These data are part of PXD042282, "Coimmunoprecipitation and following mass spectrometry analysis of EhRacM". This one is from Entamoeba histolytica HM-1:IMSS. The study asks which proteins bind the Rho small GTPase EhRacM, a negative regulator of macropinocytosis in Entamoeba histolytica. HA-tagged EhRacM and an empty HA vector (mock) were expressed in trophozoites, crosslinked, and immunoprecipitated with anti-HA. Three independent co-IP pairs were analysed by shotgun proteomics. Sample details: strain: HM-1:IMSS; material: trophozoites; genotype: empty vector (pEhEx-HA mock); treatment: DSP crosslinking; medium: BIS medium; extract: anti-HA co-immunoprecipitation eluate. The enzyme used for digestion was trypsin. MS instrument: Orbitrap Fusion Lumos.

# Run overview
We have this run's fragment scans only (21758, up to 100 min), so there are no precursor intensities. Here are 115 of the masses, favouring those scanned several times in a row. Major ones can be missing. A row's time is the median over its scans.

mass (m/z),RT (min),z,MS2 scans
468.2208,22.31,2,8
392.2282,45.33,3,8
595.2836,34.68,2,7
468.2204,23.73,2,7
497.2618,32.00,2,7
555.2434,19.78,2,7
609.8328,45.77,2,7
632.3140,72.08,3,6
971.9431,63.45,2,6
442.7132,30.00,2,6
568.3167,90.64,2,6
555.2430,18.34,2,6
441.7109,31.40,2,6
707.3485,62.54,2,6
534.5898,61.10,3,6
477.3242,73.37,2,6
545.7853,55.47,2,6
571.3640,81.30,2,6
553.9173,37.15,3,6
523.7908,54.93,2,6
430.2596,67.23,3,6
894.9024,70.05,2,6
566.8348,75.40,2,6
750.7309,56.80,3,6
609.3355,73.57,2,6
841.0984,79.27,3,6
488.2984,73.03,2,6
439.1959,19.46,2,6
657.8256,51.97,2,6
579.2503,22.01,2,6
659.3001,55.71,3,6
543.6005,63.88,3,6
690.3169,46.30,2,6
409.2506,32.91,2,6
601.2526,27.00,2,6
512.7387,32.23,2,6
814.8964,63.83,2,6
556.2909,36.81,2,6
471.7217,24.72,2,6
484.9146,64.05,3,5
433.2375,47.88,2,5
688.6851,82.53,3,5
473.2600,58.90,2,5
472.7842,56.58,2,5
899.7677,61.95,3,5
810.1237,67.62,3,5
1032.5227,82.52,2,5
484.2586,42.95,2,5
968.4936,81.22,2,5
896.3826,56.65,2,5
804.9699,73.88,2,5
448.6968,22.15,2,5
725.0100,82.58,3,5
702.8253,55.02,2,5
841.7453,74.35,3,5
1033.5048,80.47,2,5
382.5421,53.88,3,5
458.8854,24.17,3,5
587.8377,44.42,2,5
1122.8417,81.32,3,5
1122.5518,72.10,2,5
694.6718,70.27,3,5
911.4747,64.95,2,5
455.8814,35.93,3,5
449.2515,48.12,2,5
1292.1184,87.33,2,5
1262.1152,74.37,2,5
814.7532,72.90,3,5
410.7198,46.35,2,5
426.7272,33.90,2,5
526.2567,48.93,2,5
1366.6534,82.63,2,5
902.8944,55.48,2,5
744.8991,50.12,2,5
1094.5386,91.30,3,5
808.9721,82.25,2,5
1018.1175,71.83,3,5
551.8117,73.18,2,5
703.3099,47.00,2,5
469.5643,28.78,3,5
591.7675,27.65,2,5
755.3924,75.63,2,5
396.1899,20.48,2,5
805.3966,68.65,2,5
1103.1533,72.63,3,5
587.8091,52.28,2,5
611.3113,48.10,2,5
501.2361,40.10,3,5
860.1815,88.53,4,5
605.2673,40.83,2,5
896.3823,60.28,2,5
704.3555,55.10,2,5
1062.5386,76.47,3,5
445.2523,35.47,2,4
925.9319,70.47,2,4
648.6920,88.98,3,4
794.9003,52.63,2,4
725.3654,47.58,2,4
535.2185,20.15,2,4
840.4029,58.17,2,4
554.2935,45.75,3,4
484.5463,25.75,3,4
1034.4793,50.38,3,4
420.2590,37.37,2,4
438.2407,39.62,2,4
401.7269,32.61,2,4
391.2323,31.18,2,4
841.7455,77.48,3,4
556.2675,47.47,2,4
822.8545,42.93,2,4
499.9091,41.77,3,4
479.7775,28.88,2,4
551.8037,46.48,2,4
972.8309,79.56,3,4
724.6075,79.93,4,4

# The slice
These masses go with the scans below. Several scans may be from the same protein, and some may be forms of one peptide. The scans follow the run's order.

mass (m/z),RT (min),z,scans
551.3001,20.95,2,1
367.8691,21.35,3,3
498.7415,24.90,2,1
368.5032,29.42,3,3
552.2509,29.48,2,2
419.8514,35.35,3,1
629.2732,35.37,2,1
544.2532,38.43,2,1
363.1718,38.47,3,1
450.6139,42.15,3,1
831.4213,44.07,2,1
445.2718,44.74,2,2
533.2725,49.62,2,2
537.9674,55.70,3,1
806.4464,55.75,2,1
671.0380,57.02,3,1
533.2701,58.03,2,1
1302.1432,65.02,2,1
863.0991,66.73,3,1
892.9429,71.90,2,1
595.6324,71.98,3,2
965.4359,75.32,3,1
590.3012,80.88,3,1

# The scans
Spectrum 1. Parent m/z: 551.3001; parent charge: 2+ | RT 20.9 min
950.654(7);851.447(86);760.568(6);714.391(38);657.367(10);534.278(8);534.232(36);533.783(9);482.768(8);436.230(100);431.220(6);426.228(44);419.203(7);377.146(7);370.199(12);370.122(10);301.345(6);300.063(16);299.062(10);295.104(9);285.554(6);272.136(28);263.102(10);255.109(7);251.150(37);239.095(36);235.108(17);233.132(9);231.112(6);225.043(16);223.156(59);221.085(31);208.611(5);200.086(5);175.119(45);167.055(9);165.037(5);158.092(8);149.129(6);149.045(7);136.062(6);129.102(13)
Identified fragments:
  175.119 y1 +R
  657.367 y7
  714.391 y8 +G
  851.447 y9 +H
  426.228 y9²⁺
  482.768 y10²⁺ +I
  251.150 b2 +HI
  158.092 y1-NH3
  272.136 y3-NH3
  370.199 b3-H2O
  223.156 a2
Best hit: HIHGGLTPGGR - very strong, 99%

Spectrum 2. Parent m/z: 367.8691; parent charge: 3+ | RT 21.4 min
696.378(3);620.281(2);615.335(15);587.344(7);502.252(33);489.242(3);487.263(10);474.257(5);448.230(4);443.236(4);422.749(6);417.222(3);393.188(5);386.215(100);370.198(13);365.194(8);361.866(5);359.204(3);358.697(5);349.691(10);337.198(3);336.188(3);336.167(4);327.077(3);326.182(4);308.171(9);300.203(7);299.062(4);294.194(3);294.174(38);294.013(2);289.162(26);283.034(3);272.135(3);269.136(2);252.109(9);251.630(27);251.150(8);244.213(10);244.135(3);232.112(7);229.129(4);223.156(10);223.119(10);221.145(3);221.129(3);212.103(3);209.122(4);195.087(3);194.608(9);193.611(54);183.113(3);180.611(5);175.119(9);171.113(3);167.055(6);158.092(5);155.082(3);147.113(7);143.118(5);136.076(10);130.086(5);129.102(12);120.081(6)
Identified fragments:
  175.119 y1 +R
  289.162 y3 +GG
  386.215 y4 +P
  193.611 y4²⁺
  487.263 y5 +T
  244.135 y5²⁺
  251.150 b2 +HI
  194.608 b3²⁺ +H
  223.119 b4²⁺ +G
  502.252 b5 +G
  251.630 b5²⁺
  615.335 b6 +L
  308.171 b6²⁺
  358.697 b7²⁺ +T
  158.092 y1-NH3
  272.135 y3-NH3
  696.378 y8-H2O
  417.222 y9-H2O²⁺
  474.257 y10-NH3²⁺
  370.198 b3-H2O
  349.691 b7-H2O²⁺
  223.156 a2
  587.344 a6
  361.866 prec-H2O³⁺
  143.118 internal GL-CO
  155.082 internal PG
  171.113 internal GL
  195.087 internal HG
  212.103 internal PGG
  252.109 internal HGG
  365.194 internal IHGG
Best hit: HIHGGLTPGGR - very strong, 99%

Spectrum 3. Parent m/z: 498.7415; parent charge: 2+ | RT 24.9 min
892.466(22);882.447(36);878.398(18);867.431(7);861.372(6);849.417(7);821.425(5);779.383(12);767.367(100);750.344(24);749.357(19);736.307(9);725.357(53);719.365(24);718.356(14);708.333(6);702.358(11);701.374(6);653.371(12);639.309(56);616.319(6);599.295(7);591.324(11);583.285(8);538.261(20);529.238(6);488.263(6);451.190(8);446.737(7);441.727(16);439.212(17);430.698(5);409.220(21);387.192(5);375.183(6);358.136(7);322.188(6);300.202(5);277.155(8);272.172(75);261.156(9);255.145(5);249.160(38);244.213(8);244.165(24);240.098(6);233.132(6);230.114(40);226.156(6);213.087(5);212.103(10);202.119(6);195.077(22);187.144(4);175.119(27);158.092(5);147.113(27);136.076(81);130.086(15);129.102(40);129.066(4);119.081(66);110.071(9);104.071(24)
Identified fragments:
  175.119 y1 +R
  322.188 y2 +F
  409.220 y3 +S
  538.261 y4 +E
  639.309 y5 +T
  767.367 y6 +Q
  230.114 b2 +TQ
  158.092 y1-NH3
  749.357 y6-H2O
  750.344 y6-NH3
  375.183 y6-H2O²⁺
  878.398 y7-NH3
  439.212 y7-H2O²⁺
  212.103 b2-H2O
  213.087 b2-NH3
  202.119 a2
Best hit: TQQTESFR - very strong, 99%

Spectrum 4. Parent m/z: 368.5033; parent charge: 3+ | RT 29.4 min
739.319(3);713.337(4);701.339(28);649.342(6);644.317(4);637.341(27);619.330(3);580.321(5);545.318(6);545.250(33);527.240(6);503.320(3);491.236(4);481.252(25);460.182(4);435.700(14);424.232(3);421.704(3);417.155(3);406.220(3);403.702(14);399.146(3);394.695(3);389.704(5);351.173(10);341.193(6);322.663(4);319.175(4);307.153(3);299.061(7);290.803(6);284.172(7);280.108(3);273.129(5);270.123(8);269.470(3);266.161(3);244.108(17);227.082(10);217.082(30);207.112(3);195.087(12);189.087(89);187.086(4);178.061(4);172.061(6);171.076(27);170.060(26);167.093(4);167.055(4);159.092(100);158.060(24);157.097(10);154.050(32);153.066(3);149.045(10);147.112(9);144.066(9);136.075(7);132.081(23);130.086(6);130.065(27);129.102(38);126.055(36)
Identified fragments:
  147.112 y1 +K
  284.172 y2 +H
  341.193 y3 +G
  545.250 y5 +GM(ox)
  273.129 y5²⁺
  644.317 y6 +V
  322.663 y6²⁺
  701.339 y7 +G
  351.173 y7²⁺
  217.082 b2 +SE
  460.182 b4 +WG
  129.102 y1-H2O
  130.086 y1-NH3
  266.161 y2-H2O
  424.232 y4-CH4SO
  481.252 y5-CH4SO
  580.321 y6-CH4SO
  637.341 y7-CH4SO
  319.175 y7-CH4SO²⁺
  435.700 y8-NH3²⁺
  189.087 a2
  157.097 internal GV
  167.093 internal GH-CO
  195.087 internal GH
  244.108 internal WG
  399.146 internal GM(ox)GH
  159.092 W immonium
Best hit: SEWGVGM(ox)GHK - very strong, 99%

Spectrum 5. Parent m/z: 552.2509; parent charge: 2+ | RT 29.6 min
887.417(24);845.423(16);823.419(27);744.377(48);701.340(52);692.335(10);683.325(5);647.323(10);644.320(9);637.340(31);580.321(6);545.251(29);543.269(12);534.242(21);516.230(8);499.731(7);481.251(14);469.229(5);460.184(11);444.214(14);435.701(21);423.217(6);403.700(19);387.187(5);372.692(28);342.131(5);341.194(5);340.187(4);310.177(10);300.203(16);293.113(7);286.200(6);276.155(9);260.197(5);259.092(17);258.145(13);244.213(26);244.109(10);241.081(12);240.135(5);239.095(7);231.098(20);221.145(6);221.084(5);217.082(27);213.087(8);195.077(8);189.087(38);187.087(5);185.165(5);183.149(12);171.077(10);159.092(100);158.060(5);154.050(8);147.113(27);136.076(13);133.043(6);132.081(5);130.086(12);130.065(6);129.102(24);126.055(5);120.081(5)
Same neutral mass as scan 4, at another charge and at about the same time. The peaks in common include scan 4's b2, b4, y1, y3, y5, y6 and y7.
Identified fragments:
  147.113 y1 +K
  341.194 y3 +GH
  545.251 y5 +GM(ox)
  644.320 y6 +V
  701.340 y7 +G
  887.417 y8 +W
  444.214 y8²⁺
  217.082 b2 +SE
  460.184 b4 +WG
  129.102 y1-H2O
  130.086 y1-NH3
  481.251 y5-CH4SO
  580.321 y6-CH4SO
  637.340 y7-CH4SO
  823.419 y8-CH4SO
  435.701 y8-NH3²⁺
  499.731 y9-H2O²⁺
  189.087 a2
  159.092 W immonium
Best hit: SEWGVGM(ox)GHK - very strong, 99%

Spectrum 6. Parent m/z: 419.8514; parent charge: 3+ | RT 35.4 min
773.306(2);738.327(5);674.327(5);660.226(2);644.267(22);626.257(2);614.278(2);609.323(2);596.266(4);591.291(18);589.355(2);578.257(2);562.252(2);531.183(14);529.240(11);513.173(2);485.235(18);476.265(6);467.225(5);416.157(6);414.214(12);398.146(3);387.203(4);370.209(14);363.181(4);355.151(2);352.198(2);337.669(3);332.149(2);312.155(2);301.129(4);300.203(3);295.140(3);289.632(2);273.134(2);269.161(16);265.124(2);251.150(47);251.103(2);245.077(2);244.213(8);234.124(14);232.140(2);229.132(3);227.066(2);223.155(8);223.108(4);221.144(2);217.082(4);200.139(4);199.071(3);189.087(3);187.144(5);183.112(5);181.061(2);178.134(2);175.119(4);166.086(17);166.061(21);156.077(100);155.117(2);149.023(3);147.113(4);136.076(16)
Identified fragments:
  156.077 y1 +H
  269.161 y2 +L
  370.209 y3 +T
  485.235 y4 +D
  614.278 y5 +E
  251.150 b2 +IH
  414.214 b3 +Y
  529.240 b4 +D
  265.124 b4²⁺
  644.267 b5 +D
  773.306 b6 +E
  352.198 y3-H2O
  467.225 y4-H2O
  596.266 y5-H2O
  626.257 b5-H2O
  223.155 a2
  189.087 internal DT-CO
  199.071 internal DT-H2O
  217.082 internal DT
  227.066 internal DE-H2O
  245.077 internal DE
  273.134 internal HY-CO
  301.129 internal HY
  416.157 internal HYD
  531.183 internal HYDD
  136.076 Y immonium
Best hit: IHYDDEDTLH - very strong, 99%
Likely interfering peptide: VM(ox)DIMGR (2+, m/z 419.20): y1 175.119, y2 232.140, y3 363.181, y4 476.265, y5 591.291, y6 738.327

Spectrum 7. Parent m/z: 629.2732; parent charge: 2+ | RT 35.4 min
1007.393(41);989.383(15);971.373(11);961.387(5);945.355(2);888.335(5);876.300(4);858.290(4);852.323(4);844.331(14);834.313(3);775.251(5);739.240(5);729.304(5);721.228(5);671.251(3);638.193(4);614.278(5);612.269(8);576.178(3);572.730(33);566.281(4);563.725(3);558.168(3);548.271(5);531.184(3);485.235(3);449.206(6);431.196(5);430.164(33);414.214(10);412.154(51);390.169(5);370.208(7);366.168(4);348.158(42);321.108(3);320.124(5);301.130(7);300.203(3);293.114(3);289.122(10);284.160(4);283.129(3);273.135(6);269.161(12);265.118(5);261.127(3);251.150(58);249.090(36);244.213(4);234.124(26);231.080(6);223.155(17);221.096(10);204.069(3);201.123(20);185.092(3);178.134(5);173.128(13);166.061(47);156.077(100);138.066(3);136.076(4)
Same neutral mass as scan 6, at another charge and at about the same time. Shared peaks include that scan's b2, b3, y1, y2, y3, y4 and y5.
Identified fragments:
  156.077 y1 +H
  269.161 y2 +L
  370.208 y3 +T
  485.235 y4 +D
  614.278 y5 +E
  729.304 y6 +D
  844.331 y7 +D
  1007.393 y8 +Y
  572.730 y9²⁺ +H
  251.150 b2 +IH
  414.214 b3 +Y
  888.335 b7
  989.383 b8 +T
  138.066 y1-H2O
  563.725 y9-H2O²⁺
  971.373 b8-H2O
  223.155 a2
  961.387 a8
  273.135 internal HY-CO
  301.130 internal HY
  531.184 internal HYDD
  136.076 Y immonium
Best hit: IHYDDEDTLH - very strong, 99%

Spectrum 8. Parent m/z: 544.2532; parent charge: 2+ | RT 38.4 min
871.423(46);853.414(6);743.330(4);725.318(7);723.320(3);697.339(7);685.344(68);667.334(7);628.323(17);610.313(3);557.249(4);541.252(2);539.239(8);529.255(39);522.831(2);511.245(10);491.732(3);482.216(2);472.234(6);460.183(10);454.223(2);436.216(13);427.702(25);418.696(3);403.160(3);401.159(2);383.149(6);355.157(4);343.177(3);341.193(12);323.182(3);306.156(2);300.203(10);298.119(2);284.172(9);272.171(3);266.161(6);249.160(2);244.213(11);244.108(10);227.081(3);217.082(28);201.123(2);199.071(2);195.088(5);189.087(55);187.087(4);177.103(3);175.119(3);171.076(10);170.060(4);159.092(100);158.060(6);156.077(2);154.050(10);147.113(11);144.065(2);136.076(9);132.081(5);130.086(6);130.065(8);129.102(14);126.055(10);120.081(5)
Compared with scan 5, this peptide measures about 16.00 Da lighter. The peaks in common include scan 5's b2, b4, y1 and y3. Shifted by that mass, divided by the ion's charge: that scan's y5 to 529.255, y6 to 628.323, y7 to 685.344, y8 to 871.423, y8²⁺ to 436.216.
Identified fragments:
  147.113 y1 +K
  284.172 y2 +H
  341.193 y3 +G
  472.234 y4 +M
  529.255 y5 +G
  628.323 y6 +V
  685.344 y7 +G
  343.177 y7²⁺
  871.423 y8 +W
  436.216 y8²⁺
  217.082 b2 +SE
  403.160 b3 +W
  460.183 b4 +G
  129.102 y1-H2O
  130.086 y1-NH3
  266.161 y2-H2O
  323.182 y3-H2O
  454.223 y4-H2O
  427.702 y8-NH3²⁺
  491.732 y9-H2O²⁺
  199.071 b2-H2O
  189.087 a2
  195.088 internal GH
  244.108 internal WG
  383.149 internal GMGH
  159.092 W immonium
Best hit: SEWGVGMGHK - very strong, 99%

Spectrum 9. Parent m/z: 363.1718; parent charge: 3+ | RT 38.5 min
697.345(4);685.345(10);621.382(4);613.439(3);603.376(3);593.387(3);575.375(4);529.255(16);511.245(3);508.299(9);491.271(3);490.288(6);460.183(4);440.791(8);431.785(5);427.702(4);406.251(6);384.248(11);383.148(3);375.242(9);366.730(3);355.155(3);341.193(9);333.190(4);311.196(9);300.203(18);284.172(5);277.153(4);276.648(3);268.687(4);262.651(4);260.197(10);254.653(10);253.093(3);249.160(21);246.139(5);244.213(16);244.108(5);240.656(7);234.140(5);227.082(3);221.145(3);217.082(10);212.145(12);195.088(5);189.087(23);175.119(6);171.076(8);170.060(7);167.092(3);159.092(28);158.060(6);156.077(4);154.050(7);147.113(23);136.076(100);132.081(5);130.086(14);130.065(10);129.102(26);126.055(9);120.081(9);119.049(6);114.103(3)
The same neutral mass as scan 8, in a different charge state and at about the same time. The peaks in common include scan 8's b2, b4, y1, y2, y3, y5 and y7.
Identified fragments:
  147.113 y1 +K
  284.172 y2 +H
  341.193 y3 +G
  529.255 y5 +GM
  685.345 y7 +GV
  217.082 b2 +SE
  460.183 b4 +WG
  129.102 y1-H2O
  130.086 y1-NH3
  427.702 y8-NH3²⁺
  189.087 a2
  383.148 internal GMGH
  159.092 W immonium
Best hit: SEWGVGMGHK - very strong, 99%

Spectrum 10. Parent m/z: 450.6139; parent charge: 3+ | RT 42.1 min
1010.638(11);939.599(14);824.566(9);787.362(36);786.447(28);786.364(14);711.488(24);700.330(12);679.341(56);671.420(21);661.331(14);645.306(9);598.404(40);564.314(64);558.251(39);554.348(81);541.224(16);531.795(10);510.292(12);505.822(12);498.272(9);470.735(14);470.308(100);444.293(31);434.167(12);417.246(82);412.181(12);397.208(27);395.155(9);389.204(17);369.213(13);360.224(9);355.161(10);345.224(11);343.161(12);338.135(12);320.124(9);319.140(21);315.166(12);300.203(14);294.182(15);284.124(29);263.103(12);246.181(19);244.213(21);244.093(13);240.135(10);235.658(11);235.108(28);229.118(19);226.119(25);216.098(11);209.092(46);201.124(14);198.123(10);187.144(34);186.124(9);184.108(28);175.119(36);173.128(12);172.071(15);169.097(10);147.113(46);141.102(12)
Identified fragments:
  175.119 y1 +R
  470.308 y4 +PVV
  235.658 y4²⁺
  598.404 y5 +K
  711.488 y6 +I
  824.566 y7 +L
  939.599 y8 +D
  1010.638 y9 +A
  505.822 y9²⁺
  554.348 y10²⁺ +P
  226.119 b2-NH3
  284.124 internal PAD
  397.208 internal PADL
  510.292 internal PADLI
Best hit: NKPADLIKPVVR - very strong, 99%
Likely interfering peptide: NEKGEIDFGNVK (3+, m/z 450.56): y1 147.113, b2 244.093, y2 246.181, y3 360.224, y4 417.246, b5 558.251, y5 564.314, y6 679.341, b7 786.364

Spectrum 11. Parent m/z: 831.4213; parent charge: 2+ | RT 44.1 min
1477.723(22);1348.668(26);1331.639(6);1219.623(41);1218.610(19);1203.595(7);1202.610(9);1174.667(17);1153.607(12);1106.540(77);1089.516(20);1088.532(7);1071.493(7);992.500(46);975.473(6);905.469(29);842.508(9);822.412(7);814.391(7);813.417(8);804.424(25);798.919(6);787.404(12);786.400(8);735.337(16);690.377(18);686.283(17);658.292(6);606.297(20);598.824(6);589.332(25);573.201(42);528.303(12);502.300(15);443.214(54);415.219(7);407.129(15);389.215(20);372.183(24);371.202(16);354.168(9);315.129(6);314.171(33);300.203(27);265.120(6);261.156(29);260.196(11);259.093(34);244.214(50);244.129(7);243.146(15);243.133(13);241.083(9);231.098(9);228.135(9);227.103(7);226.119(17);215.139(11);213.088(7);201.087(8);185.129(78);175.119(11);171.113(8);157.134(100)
Identified fragments:
  261.156 y2 +NK
  389.215 y3 +Q
  502.300 y4 +L
  589.332 y5 +S
  690.377 y6 +T
  804.424 y7 +N
  905.469 y8 +T
  992.500 y9 +S
  1106.540 y10 +N
  1219.623 y11 +L
  1348.668 y12 +E
  1477.723 y13 +E
  185.129 b2 +AI
  314.171 b3 +E
  443.214 b4 +E
  243.146 y2-H2O
  244.129 y2-NH3
  371.202 y3-H2O
  372.183 y3-NH3
  975.473 y9-NH3
  1088.532 y10-H2O
  1089.516 y10-NH3
  1202.610 y11-NH3
  1331.639 y12-NH3
  157.134 a2
  415.219 a4
  822.412 prec-H2O²⁺
  215.139 internal IE-CO
  228.135 internal LN
  231.098 internal EE-CO
  241.083 internal EE-H2O
  243.133 internal IE
  259.093 internal EE
Best hit: AIEELNSTNTSLQNK - very strong, 99%

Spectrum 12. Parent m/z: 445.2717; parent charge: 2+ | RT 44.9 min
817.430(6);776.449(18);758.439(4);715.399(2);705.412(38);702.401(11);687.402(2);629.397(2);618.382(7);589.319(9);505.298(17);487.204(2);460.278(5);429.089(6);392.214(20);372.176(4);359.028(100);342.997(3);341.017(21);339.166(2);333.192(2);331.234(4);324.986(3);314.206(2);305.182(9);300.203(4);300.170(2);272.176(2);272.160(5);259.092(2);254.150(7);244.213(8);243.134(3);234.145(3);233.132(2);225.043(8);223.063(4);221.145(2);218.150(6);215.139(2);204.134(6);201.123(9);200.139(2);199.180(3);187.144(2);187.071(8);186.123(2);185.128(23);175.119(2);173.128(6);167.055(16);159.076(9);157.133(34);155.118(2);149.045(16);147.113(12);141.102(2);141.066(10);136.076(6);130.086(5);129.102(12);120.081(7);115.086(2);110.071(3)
Identified fragments:
  147.113 y1 +K
  204.134 y2 +G
  305.182 y3 +T
  392.214 y4 +S
  505.298 y5 +I
  618.382 y6 +L
  705.412 y7 +S
  776.449 y8 +A
  185.128 b2 +LA
  272.160 b3 +S
  129.102 y1-H2O
  130.086 y1-NH3
  186.123 y2-H2O
  687.402 y7-H2O
  758.439 y8-H2O
  254.150 b3-H2O
  157.133 a2
  314.206 internal SLI
Best hit: LASLISTGK - very strong, 99%
Likely interfering peptide: ADLEELAK (2+, m/z 444.74): b2 187.071, y2 218.150, y3 331.234, y4 460.278, y5 589.319, y6 702.401, y7 817.430

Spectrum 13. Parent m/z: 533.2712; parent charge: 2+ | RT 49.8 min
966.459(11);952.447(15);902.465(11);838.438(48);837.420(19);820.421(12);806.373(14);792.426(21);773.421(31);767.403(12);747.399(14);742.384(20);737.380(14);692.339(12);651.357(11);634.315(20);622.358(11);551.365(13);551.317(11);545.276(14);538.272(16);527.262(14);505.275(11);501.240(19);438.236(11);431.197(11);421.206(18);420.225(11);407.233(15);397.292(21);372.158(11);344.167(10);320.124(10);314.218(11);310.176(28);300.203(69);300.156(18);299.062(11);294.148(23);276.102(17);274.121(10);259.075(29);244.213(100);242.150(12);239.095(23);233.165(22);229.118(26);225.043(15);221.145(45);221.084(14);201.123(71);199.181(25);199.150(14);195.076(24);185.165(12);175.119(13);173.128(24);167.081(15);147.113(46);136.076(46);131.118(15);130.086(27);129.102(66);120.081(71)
Identified fragments:
  147.113 y1 +K
  294.148 y2 +M(ox)
  407.233 y3 +L
  538.272 y4 +M
  651.357 y5 +L
  837.420 y7 +DA
  966.459 y8 +E
  229.118 b2 +VE
  129.102 y1-H2O
  130.086 y1-NH3
  773.421 y7-CH4SO
  902.465 y8-CH4SO
  201.123 a2
Best hit: VEDALMLM(ox)K - very strong, 99%

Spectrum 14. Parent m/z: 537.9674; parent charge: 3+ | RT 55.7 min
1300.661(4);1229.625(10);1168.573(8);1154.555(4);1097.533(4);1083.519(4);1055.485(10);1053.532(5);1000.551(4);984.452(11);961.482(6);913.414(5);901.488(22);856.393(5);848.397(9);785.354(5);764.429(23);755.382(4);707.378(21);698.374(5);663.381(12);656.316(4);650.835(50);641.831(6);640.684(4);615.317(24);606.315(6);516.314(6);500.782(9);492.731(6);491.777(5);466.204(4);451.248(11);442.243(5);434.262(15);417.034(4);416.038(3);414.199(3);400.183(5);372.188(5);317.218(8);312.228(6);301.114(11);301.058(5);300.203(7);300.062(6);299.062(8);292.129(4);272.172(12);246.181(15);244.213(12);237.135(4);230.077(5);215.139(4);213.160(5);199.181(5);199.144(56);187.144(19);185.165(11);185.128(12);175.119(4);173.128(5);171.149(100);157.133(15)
Identified fragments:
  246.181 y2 +VK
  317.218 y3 +A
  516.314 y5 +AQ
  663.381 y6 +F
  764.429 y7 +T
  901.488 y8 +H
  451.248 y8²⁺
  1000.551 y9 +V
  500.782 y9²⁺
  1229.625 y12 +GGD
  615.317 y12²⁺
  1300.661 y13 +A
  650.835 y13²⁺
  707.378 y14²⁺ +I
  199.144 b2 +VV
  312.228 b3 +I
  442.243 y8-H2O²⁺
  491.777 y9-H2O²⁺
  606.315 y12-H2O²⁺
  641.831 y13-H2O²⁺
  698.374 y14-H2O²⁺
  171.149 a2
  157.133 internal IA-CO
  185.128 internal IA
  185.165 internal VI-CO
  213.160 internal VI
  230.077 internal GGD
  237.135 internal VH
  301.114 internal AGGD
Best hit: VVIAGGDVHTFAQAVK - very strong, 99%

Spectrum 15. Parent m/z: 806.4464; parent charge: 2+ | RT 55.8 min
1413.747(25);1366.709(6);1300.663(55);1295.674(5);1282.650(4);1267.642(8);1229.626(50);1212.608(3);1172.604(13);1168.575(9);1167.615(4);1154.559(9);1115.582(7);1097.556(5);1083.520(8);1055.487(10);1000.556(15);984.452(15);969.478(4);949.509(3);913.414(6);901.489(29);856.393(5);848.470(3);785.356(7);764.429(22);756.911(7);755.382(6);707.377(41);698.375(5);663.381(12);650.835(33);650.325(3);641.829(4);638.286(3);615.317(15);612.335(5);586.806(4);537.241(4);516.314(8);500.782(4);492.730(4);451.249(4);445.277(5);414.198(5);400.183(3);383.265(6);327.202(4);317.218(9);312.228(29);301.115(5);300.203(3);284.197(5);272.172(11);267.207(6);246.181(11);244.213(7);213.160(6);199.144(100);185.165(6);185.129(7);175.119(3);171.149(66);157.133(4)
Same neutral mass as scan 14, at another charge and at about the same time. Recurring here: that scan's y8²⁺, y9, y9²⁺, y12, y12²⁺, y13, y13²⁺ and y14²⁺.
Identified fragments:
  246.181 y2 +VK
  317.218 y3 +A
  445.277 y4 +Q
  516.314 y5 +A
  663.381 y6 +F
  764.429 y7 +T
  901.489 y8 +H
  451.249 y8²⁺
  1000.556 y9 +V
  500.782 y9²⁺
  1115.582 y10 +D
  1172.604 y11 +G
  586.806 y11²⁺
  1229.626 y12 +G
  615.317 y12²⁺
  1300.663 y13 +A
  650.835 y13²⁺
  1413.747 y14 +I
  707.377 y14²⁺
  756.911 y15²⁺ +V
  199.144 b2 +VV
  312.228 b3 +I
  383.265 b4 +A
  612.335 b7 +GGD
  949.509 b10 +VHT
  1167.615 b12 +FA
  1295.674 b13 +Q
  1366.709 b14 +A
  1212.608 y12-NH3
  1282.650 y13-H2O
  641.829 y13-H2O²⁺
  698.375 y14-H2O²⁺
  171.149 a2
  157.133 internal IA-CO
  185.129 internal IA
  185.165 internal VI-CO
  213.160 internal VI
  284.197 internal VIA
  301.115 internal AGGD
Best hit: VVIAGGDVHTFAQAVK - very strong, 99%

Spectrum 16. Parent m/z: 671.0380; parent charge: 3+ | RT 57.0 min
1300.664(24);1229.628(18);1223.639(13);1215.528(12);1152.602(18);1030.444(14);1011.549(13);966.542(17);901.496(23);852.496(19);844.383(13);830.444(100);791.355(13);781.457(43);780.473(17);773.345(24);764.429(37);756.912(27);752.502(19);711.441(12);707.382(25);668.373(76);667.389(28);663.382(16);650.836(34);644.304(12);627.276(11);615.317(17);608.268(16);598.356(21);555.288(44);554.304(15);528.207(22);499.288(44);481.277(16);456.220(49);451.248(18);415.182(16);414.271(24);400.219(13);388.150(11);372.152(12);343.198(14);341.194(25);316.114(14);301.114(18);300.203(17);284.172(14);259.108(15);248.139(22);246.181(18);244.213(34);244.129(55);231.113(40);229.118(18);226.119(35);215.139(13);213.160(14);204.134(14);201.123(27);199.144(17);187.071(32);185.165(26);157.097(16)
Compared with scan 14, the neutral mass is about 399.21 Da heavier. Recurring here: that scan's y7, y8, y8²⁺, y12, y12²⁺, y13, y13²⁺ and y14²⁺. Moved by the same mass: that scan's b2 to 598.356 (b6 here), b3 to 711.441 (b7 here).
Identified fragments:
  246.181 y2 +VK
  663.382 y6
  764.429 y7 +T
  901.496 y8 +H
  451.248 y8²⁺
  1229.628 y12
  615.317 y12²⁺
  1300.664 y13 +A
  650.836 y13²⁺
  707.382 y14²⁺ +I
  756.912 y15²⁺ +V
  157.097 b2 +GV
  400.219 b4 +DK
  499.288 b5 +V
  598.356 b6 +V
  711.441 b7 +I
  1011.549 b11
  481.277 b5-H2O
  244.129 a3
  301.114 internal AGGD
  343.198 internal VDK
Best hit: GVDKVVIAGGDVHTFAQAVK - very strong, 99%

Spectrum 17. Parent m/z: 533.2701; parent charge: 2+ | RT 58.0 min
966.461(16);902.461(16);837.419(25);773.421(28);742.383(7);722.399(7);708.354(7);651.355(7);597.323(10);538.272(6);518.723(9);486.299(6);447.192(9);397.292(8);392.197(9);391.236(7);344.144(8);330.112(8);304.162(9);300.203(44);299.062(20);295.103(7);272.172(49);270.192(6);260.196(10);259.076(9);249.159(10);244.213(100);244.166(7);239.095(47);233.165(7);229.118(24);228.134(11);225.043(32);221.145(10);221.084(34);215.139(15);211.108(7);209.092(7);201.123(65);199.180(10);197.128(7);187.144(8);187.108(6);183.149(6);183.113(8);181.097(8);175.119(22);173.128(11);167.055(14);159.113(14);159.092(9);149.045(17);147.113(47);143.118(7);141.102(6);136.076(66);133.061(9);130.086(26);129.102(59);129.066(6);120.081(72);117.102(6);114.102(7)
Same precursor as scan 13, but 8 min later. A modification may sit on another residue here, which would move the fragments between the two sites. The peaks in common include that scan's b2, y1, y4, y5, y7 and y8.
Identified fragments:
  147.113 y1 +K
  391.236 y3 +LM
  538.272 y4 +M(ox)
  651.355 y5 +L
  722.399 y6 +A
  837.419 y7 +D
  966.461 y8 +E
  229.118 b2 +VE
  344.144 b3 +D
  129.102 y1-H2O
  130.086 y1-NH3
  773.421 y7-CH4SO
  902.461 y8-CH4SO
  211.108 b2-H2O
  201.123 a2
  447.192 internal DALM(ox)
Best hit: VEDALM(ox)LMK - strong, 95%

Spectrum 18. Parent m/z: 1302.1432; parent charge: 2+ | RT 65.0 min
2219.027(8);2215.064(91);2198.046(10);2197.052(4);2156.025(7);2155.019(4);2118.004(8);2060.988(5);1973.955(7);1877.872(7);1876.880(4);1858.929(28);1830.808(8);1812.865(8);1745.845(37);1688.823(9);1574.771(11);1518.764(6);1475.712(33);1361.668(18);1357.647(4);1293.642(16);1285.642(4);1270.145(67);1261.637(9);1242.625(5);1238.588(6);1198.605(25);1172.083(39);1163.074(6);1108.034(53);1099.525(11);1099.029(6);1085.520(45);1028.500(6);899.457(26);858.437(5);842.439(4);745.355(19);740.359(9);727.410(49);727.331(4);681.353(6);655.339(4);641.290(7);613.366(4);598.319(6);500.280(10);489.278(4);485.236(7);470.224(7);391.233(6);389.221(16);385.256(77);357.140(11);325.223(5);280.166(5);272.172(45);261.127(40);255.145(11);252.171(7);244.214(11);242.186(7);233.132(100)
Identified fragments:
  272.172 y2 +PR
  385.256 y3 +I
  500.280 y4 +D
  613.366 y5 +I
  727.410 y6 +N
  842.439 y7 +D
  899.457 y8 +G
  1028.500 y9 +E
  1085.520 y10 +G
  1198.605 y11 +L
  1361.668 y12 +Y
  1475.712 y13 +N
  1574.771 y14 +V
  1688.823 y15 +N
  1745.845 y16 +G
  1858.929 y17 +I
  1973.955 y18 +D
  2060.988 y19 +S
  2118.004 y20 +G
  2215.064 y21 +P
  1108.034 y21²⁺
  1172.083 y22²⁺ +K
  261.127 b2 +M(ox)I
  389.221 b3 +K
  745.355 b7
  858.437 b8 +I
  1242.625 b12
  1518.764 b14 +YL
  1876.880 b18
  2219.027 b21 +NID
  255.145 y2-NH3
  2197.052 y21-H2O
  2198.046 y21-NH3
  1099.029 y21-H2O²⁺
  1099.525 y21-NH3²⁺
  1163.074 y22-H2O²⁺
  325.223 b3-CH4SO
  681.353 b7-CH4SO
  1812.865 b18-CH4SO
  2155.019 b21-CH4SO
  233.132 a2
  1270.145 prec-CH4SO²⁺
  242.186 internal IK
  357.140 internal PGSD
  470.224 internal PGSDI
  1877.872 b18 M+1
  2156.025 b21-CH4SO M+1
Best hit: M(ox)IKPGSDIGNVNYLGEGDNIDIPR - very strong, 99%

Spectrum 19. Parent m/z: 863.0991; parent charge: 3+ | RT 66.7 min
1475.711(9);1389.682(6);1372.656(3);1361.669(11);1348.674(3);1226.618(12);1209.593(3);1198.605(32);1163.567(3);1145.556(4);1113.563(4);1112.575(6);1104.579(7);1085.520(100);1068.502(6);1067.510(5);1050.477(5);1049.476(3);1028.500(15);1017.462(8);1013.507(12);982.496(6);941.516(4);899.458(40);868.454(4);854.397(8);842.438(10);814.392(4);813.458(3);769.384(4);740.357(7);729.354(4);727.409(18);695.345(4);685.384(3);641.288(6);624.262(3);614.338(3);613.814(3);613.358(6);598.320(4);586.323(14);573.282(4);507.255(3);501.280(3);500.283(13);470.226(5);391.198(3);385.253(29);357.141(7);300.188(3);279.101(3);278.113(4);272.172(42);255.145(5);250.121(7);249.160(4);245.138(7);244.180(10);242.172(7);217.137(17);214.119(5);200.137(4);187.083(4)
Relative to scan 18, this peptide measures about 16.00 Da lighter. The peaks in common include that scan's y3, y4, y6, y9, y10, y11, y12 and y13. Moved by the same mass: that scan's b7 to 729.354, b8 to 842.438, b12 to 1226.618.
Identified fragments:
  272.172 y2 +PR
  385.253 y3 +I
  500.283 y4 +D
  727.409 y6 +NI
  1028.500 y9 +EGD
  1085.520 y10 +G
  1198.605 y11 +L
  1361.669 y12 +Y
  1475.711 y13 +N
  614.338 b6
  729.354 b7 +D
  842.438 b8 +I
  899.458 b9 +G
  1013.507 b10 +N
  507.255 b10²⁺
  1112.575 b11 +V
  1226.618 b12 +N
  613.814 b12²⁺
  1389.682 b13 +Y
  695.345 b13²⁺
  255.145 y2-NH3
  1067.510 y10-H2O
  1068.502 y10-NH3
  1163.567 y22-NH3²⁺
  1209.593 b12-NH3
  1372.656 b13-NH3
  217.137 a2
  214.119 internal NV
  278.113 internal NY
  357.141 internal PGSD
  391.198 internal NYL
  470.226 internal PGSDI
Best hit: MIKPGSDIGNVNYLGEGDNIDIPR - very strong, 99%

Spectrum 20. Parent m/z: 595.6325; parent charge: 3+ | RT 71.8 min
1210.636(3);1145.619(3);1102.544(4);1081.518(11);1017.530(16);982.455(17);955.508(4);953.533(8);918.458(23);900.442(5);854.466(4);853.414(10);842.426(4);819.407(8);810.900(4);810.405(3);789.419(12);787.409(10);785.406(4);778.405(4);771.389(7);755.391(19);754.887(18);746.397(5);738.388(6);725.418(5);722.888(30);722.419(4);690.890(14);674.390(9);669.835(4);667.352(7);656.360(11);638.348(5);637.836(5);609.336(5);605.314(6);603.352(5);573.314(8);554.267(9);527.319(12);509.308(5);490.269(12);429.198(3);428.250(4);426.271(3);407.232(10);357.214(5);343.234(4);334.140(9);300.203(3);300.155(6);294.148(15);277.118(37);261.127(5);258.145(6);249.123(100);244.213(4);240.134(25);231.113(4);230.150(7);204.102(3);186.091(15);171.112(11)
Identified fragments:
  294.148 y2 +M(ox)K
  407.232 y3 +L
  554.267 y4 +M(ox)
  667.352 y5 +L
  738.388 y6 +A
  853.414 y7 +D
  982.455 y8 +E
  1081.518 y9 +V
  605.314 y10²⁺ +K
  669.835 y11²⁺ +E
  754.887 y13²⁺ +GL
  819.407 y14²⁺ +E
  277.118 b2 +FE
  334.140 b3 +G
  230.150 y2-CH4SO
  343.234 y3-CH4SO
  490.269 y4-CH4SO
  603.352 y5-CH4SO
  674.390 y6-CH4SO
  789.419 y7-CH4SO
  918.458 y8-CH4SO
  1017.530 y9-CH4SO
  1145.619 y10-CH4SO
  573.314 y10-CH4SO²⁺
  637.836 y11-CH4SO²⁺
  722.888 y13-CH4SO²⁺
  787.409 y14-CH4SO²⁺
  810.405 y14-H2O²⁺
  249.123 a2
  171.112 internal GL
  240.134 internal EK-H2O
  258.145 internal EK
  261.127 internal LM(ox)
  300.155 internal EGL
  357.214 internal EKV
  428.250 internal GLEK
  429.198 internal EGLE
  755.391 y13²⁺ M+1
  810.900 y14-H2O²⁺ M+1
Best hit: FEGLEKVEDALM(ox)LM(ox)K - very strong, 99%

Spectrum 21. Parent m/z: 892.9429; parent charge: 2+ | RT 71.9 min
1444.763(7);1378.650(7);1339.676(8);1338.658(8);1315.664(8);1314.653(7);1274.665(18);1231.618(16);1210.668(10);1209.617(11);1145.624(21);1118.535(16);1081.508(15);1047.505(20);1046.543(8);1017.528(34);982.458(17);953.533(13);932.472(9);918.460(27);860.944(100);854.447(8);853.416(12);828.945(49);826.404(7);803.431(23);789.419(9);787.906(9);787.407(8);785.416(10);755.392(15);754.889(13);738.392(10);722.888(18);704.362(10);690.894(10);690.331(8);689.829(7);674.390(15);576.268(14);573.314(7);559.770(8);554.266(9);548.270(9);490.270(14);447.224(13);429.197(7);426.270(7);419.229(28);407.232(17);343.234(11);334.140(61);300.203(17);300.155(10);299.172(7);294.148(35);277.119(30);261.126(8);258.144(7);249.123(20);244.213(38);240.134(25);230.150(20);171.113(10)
Same neutral mass as scan 20, in a different charge state and at about the same time. The peaks in common include that scan's b3, y2, y3, y4, y6, y7, y8 and y13²⁺.
Identified fragments:
  294.148 y2 +M(ox)K
  407.232 y3 +L
  554.266 y4 +M(ox)
  738.392 y6 +AL
  853.416 y7 +D
  982.458 y8 +E
  1209.617 y10 +KV
  1338.658 y11 +E
  754.889 y13²⁺ +GL
  277.119 b2 +FE
  334.140 b3 +G
  447.224 b4 +L
  576.268 b5 +E
  704.362 b6 +K
  803.431 b7 +V
  932.472 b8 +E
  1047.505 b9 +D
  1118.535 b10 +A
  559.770 b10²⁺
  1231.618 b11 +L
  1378.650 b12 +M(ox)
  689.829 b12²⁺
  230.150 y2-CH4SO
  343.234 y3-CH4SO
  490.270 y4-CH4SO
  674.390 y6-CH4SO
  789.419 y7-CH4SO
  918.460 y8-CH4SO
  1017.528 y9-CH4SO
  1145.624 y10-CH4SO
  1274.665 y11-CH4SO
  1444.763 y13-CH4SO
  722.888 y13-CH4SO²⁺
  785.416 b7-H2O
  1314.653 b12-CH4SO
  249.123 a2
  419.229 a4
  548.270 a5
  860.944 prec-CH4SO²⁺
  300.155 internal EGL
  429.197 internal EGLE
  690.331 b12²⁺ M+1
  755.392 y13²⁺ M+1
  1315.664 b12-CH4SO M+1
Best hit: FEGLEKVEDALM(ox)LM(ox)K - very strong, 99%

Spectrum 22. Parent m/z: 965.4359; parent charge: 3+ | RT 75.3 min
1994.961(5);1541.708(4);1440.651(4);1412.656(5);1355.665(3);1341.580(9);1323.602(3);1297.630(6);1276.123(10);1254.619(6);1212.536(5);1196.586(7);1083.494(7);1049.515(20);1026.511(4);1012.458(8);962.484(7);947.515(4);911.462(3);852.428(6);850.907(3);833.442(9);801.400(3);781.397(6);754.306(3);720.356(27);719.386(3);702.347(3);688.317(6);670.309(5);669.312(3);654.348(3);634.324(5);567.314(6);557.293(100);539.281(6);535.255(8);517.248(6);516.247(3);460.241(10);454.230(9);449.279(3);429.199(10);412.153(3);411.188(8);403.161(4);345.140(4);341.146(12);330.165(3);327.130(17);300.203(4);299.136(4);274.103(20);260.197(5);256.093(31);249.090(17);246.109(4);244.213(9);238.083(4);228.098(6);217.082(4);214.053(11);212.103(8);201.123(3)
Identified fragments:
  260.197 y2 +IK
  535.255 y4 +C(cam)D
  634.324 y5 +V
  781.397 y6 +F
  852.428 y7 +A
  1012.458 y8 +C(cam)
  1083.494 y9 +A
  1212.536 y10 +E
  1341.580 y11 +E
  1440.651 y12 +V
  1541.708 y13 +T
  1323.602 y22²⁺
  249.090 b2 +TM(ox)
  412.153 b3 +Y
  754.306 b6 +ENV
  517.248 y4-H2O
Best hit: TM(ox)YENVDDKLQTVEEAC(cam)AFVC(cam)DIK - very strong, 99%
Likely interfering peptide: DGTAPNELLSKEDLDTFSEIYPPTDK (3+, m/z 965.80): b3 274.103, b4 345.140, y4 460.241, y5 557.293, y6 720.356, y7 833.442, y8 962.484, y9 1049.515, y10 1196.586, y11 1297.630, y12 1412.656

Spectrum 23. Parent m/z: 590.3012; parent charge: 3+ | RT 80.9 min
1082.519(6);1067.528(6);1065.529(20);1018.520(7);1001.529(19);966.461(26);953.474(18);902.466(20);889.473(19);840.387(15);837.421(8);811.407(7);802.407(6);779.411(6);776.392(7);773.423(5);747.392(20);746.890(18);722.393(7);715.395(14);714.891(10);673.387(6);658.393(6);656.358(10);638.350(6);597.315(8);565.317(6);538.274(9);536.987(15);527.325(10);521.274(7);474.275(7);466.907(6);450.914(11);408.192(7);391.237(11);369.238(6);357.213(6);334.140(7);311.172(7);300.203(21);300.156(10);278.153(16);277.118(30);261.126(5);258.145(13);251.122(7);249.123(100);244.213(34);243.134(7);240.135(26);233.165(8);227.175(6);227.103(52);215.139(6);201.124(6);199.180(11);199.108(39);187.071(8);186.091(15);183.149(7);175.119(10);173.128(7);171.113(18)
Against scan 21, the neutral mass is about 15.99 Da lighter. Recurring here: scan 21's b2 and b3. Shifted by that mass: that scan's y2 to 278.153, y3 to 391.237, y4 to 538.274, y6 to 722.393, y7 to 837.421.
Identified fragments:
  278.153 y2 +MK
  391.237 y3 +L
  538.274 y4 +M(ox)
  722.393 y6 +AL
  837.421 y7 +D
  966.461 y8 +E
  1065.529 y9 +V
  597.315 y10²⁺ +K
  746.890 y13²⁺ +GLE
  811.407 y14²⁺ +E
  277.118 b2 +FE
  334.140 b3 +G
  261.126 y2-NH3
  474.275 y4-CH4SO
  658.393 y6-CH4SO
  773.423 y7-CH4SO
  902.466 y8-CH4SO
  1001.529 y9-CH4SO
  565.317 y10-CH4SO²⁺
  714.891 y13-CH4SO²⁺
  779.411 y14-CH4SO²⁺
  802.407 y14-H2O²⁺
  249.123 a2
  300.156 internal EGL
  357.213 internal EKV
  715.395 y13-CH4SO²⁺ M+1
  747.392 y13²⁺ M+1
Best hit: FEGLEKVEDALM(ox)LMK - very strong, 98%

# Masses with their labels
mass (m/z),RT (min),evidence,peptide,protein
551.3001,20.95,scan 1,HIHGGLTPGGR,ADH1
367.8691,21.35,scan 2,HIHGGLTPGGR,ADH1
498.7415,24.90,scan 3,TQQTESFR,Chaperone DnaJ C-terminal domain-containing protein (C4LUA2)
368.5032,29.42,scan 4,SEWGVGM(ox)GHK,ADH1
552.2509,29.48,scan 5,SEWGVGM(ox)GHK,ADH1
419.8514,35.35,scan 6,IHYDDEDTLH,ADH1
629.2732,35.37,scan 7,IHYDDEDTLH,ADH1
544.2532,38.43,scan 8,SEWGVGMGHK,ADH1
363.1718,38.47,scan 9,SEWGVGMGHK,ADH1
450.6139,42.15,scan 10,NKPADLIKPVVR,ADH1
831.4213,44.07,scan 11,AIEELNSTNTSLQNK,Chaperone DnaJ C-terminal domain-containing protein (C4LUA2)
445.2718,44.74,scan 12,LASLISTGK,ADH1
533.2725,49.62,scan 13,VEDALMLM(ox)K,ADH1
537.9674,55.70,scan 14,VVIAGGDVHTFAQAVK,ADH1
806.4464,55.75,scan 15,VVIAGGDVHTFAQAVK,ADH1
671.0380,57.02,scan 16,GVDKVVIAGGDVHTFAQAVK,ADH1
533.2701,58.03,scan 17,VEDALM(ox)LMK,ADH1
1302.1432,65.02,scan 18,M(ox)IKPGSDIGNVNYLGEGDNIDIPR,ADH1
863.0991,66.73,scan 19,MIKPGSDIGNVNYLGEGDNIDIPR,ADH1
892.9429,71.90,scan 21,FEGLEKVEDALM(ox)LM(ox)K,ADH1
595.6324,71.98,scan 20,FEGLEKVEDALM(ox)LM(ox)K,ADH1
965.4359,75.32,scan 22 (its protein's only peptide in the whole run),TM(ox)YENVDDKLQTVEEAC(cam)AFVC(cam)DIK,Uncharacterized protein (C4M6C2) (rests on one peptide)
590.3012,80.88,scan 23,FEGLEKVEDALM(ox)LMK,ADH1

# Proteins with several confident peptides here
- Scans 1, 2, 4, 5, 6, 7, 8, 9, 10, 12, 13, 14, 15, 16, 17, 18, 19, 20, 21 and 23: 10 peptides of NADP-dependent isopropanol dehydrogenase (ADH1, P35630). These scans cover residues 241-305, 311-319 and 330-366 of its 366 residues.
- Scans 3 and 11: 2 peptides of Chaperone DnaJ C-terminal domain-containing protein (EHI_110530, C4LUA2). These scans cover residues 249-263 and 417-424 of its 494 residues.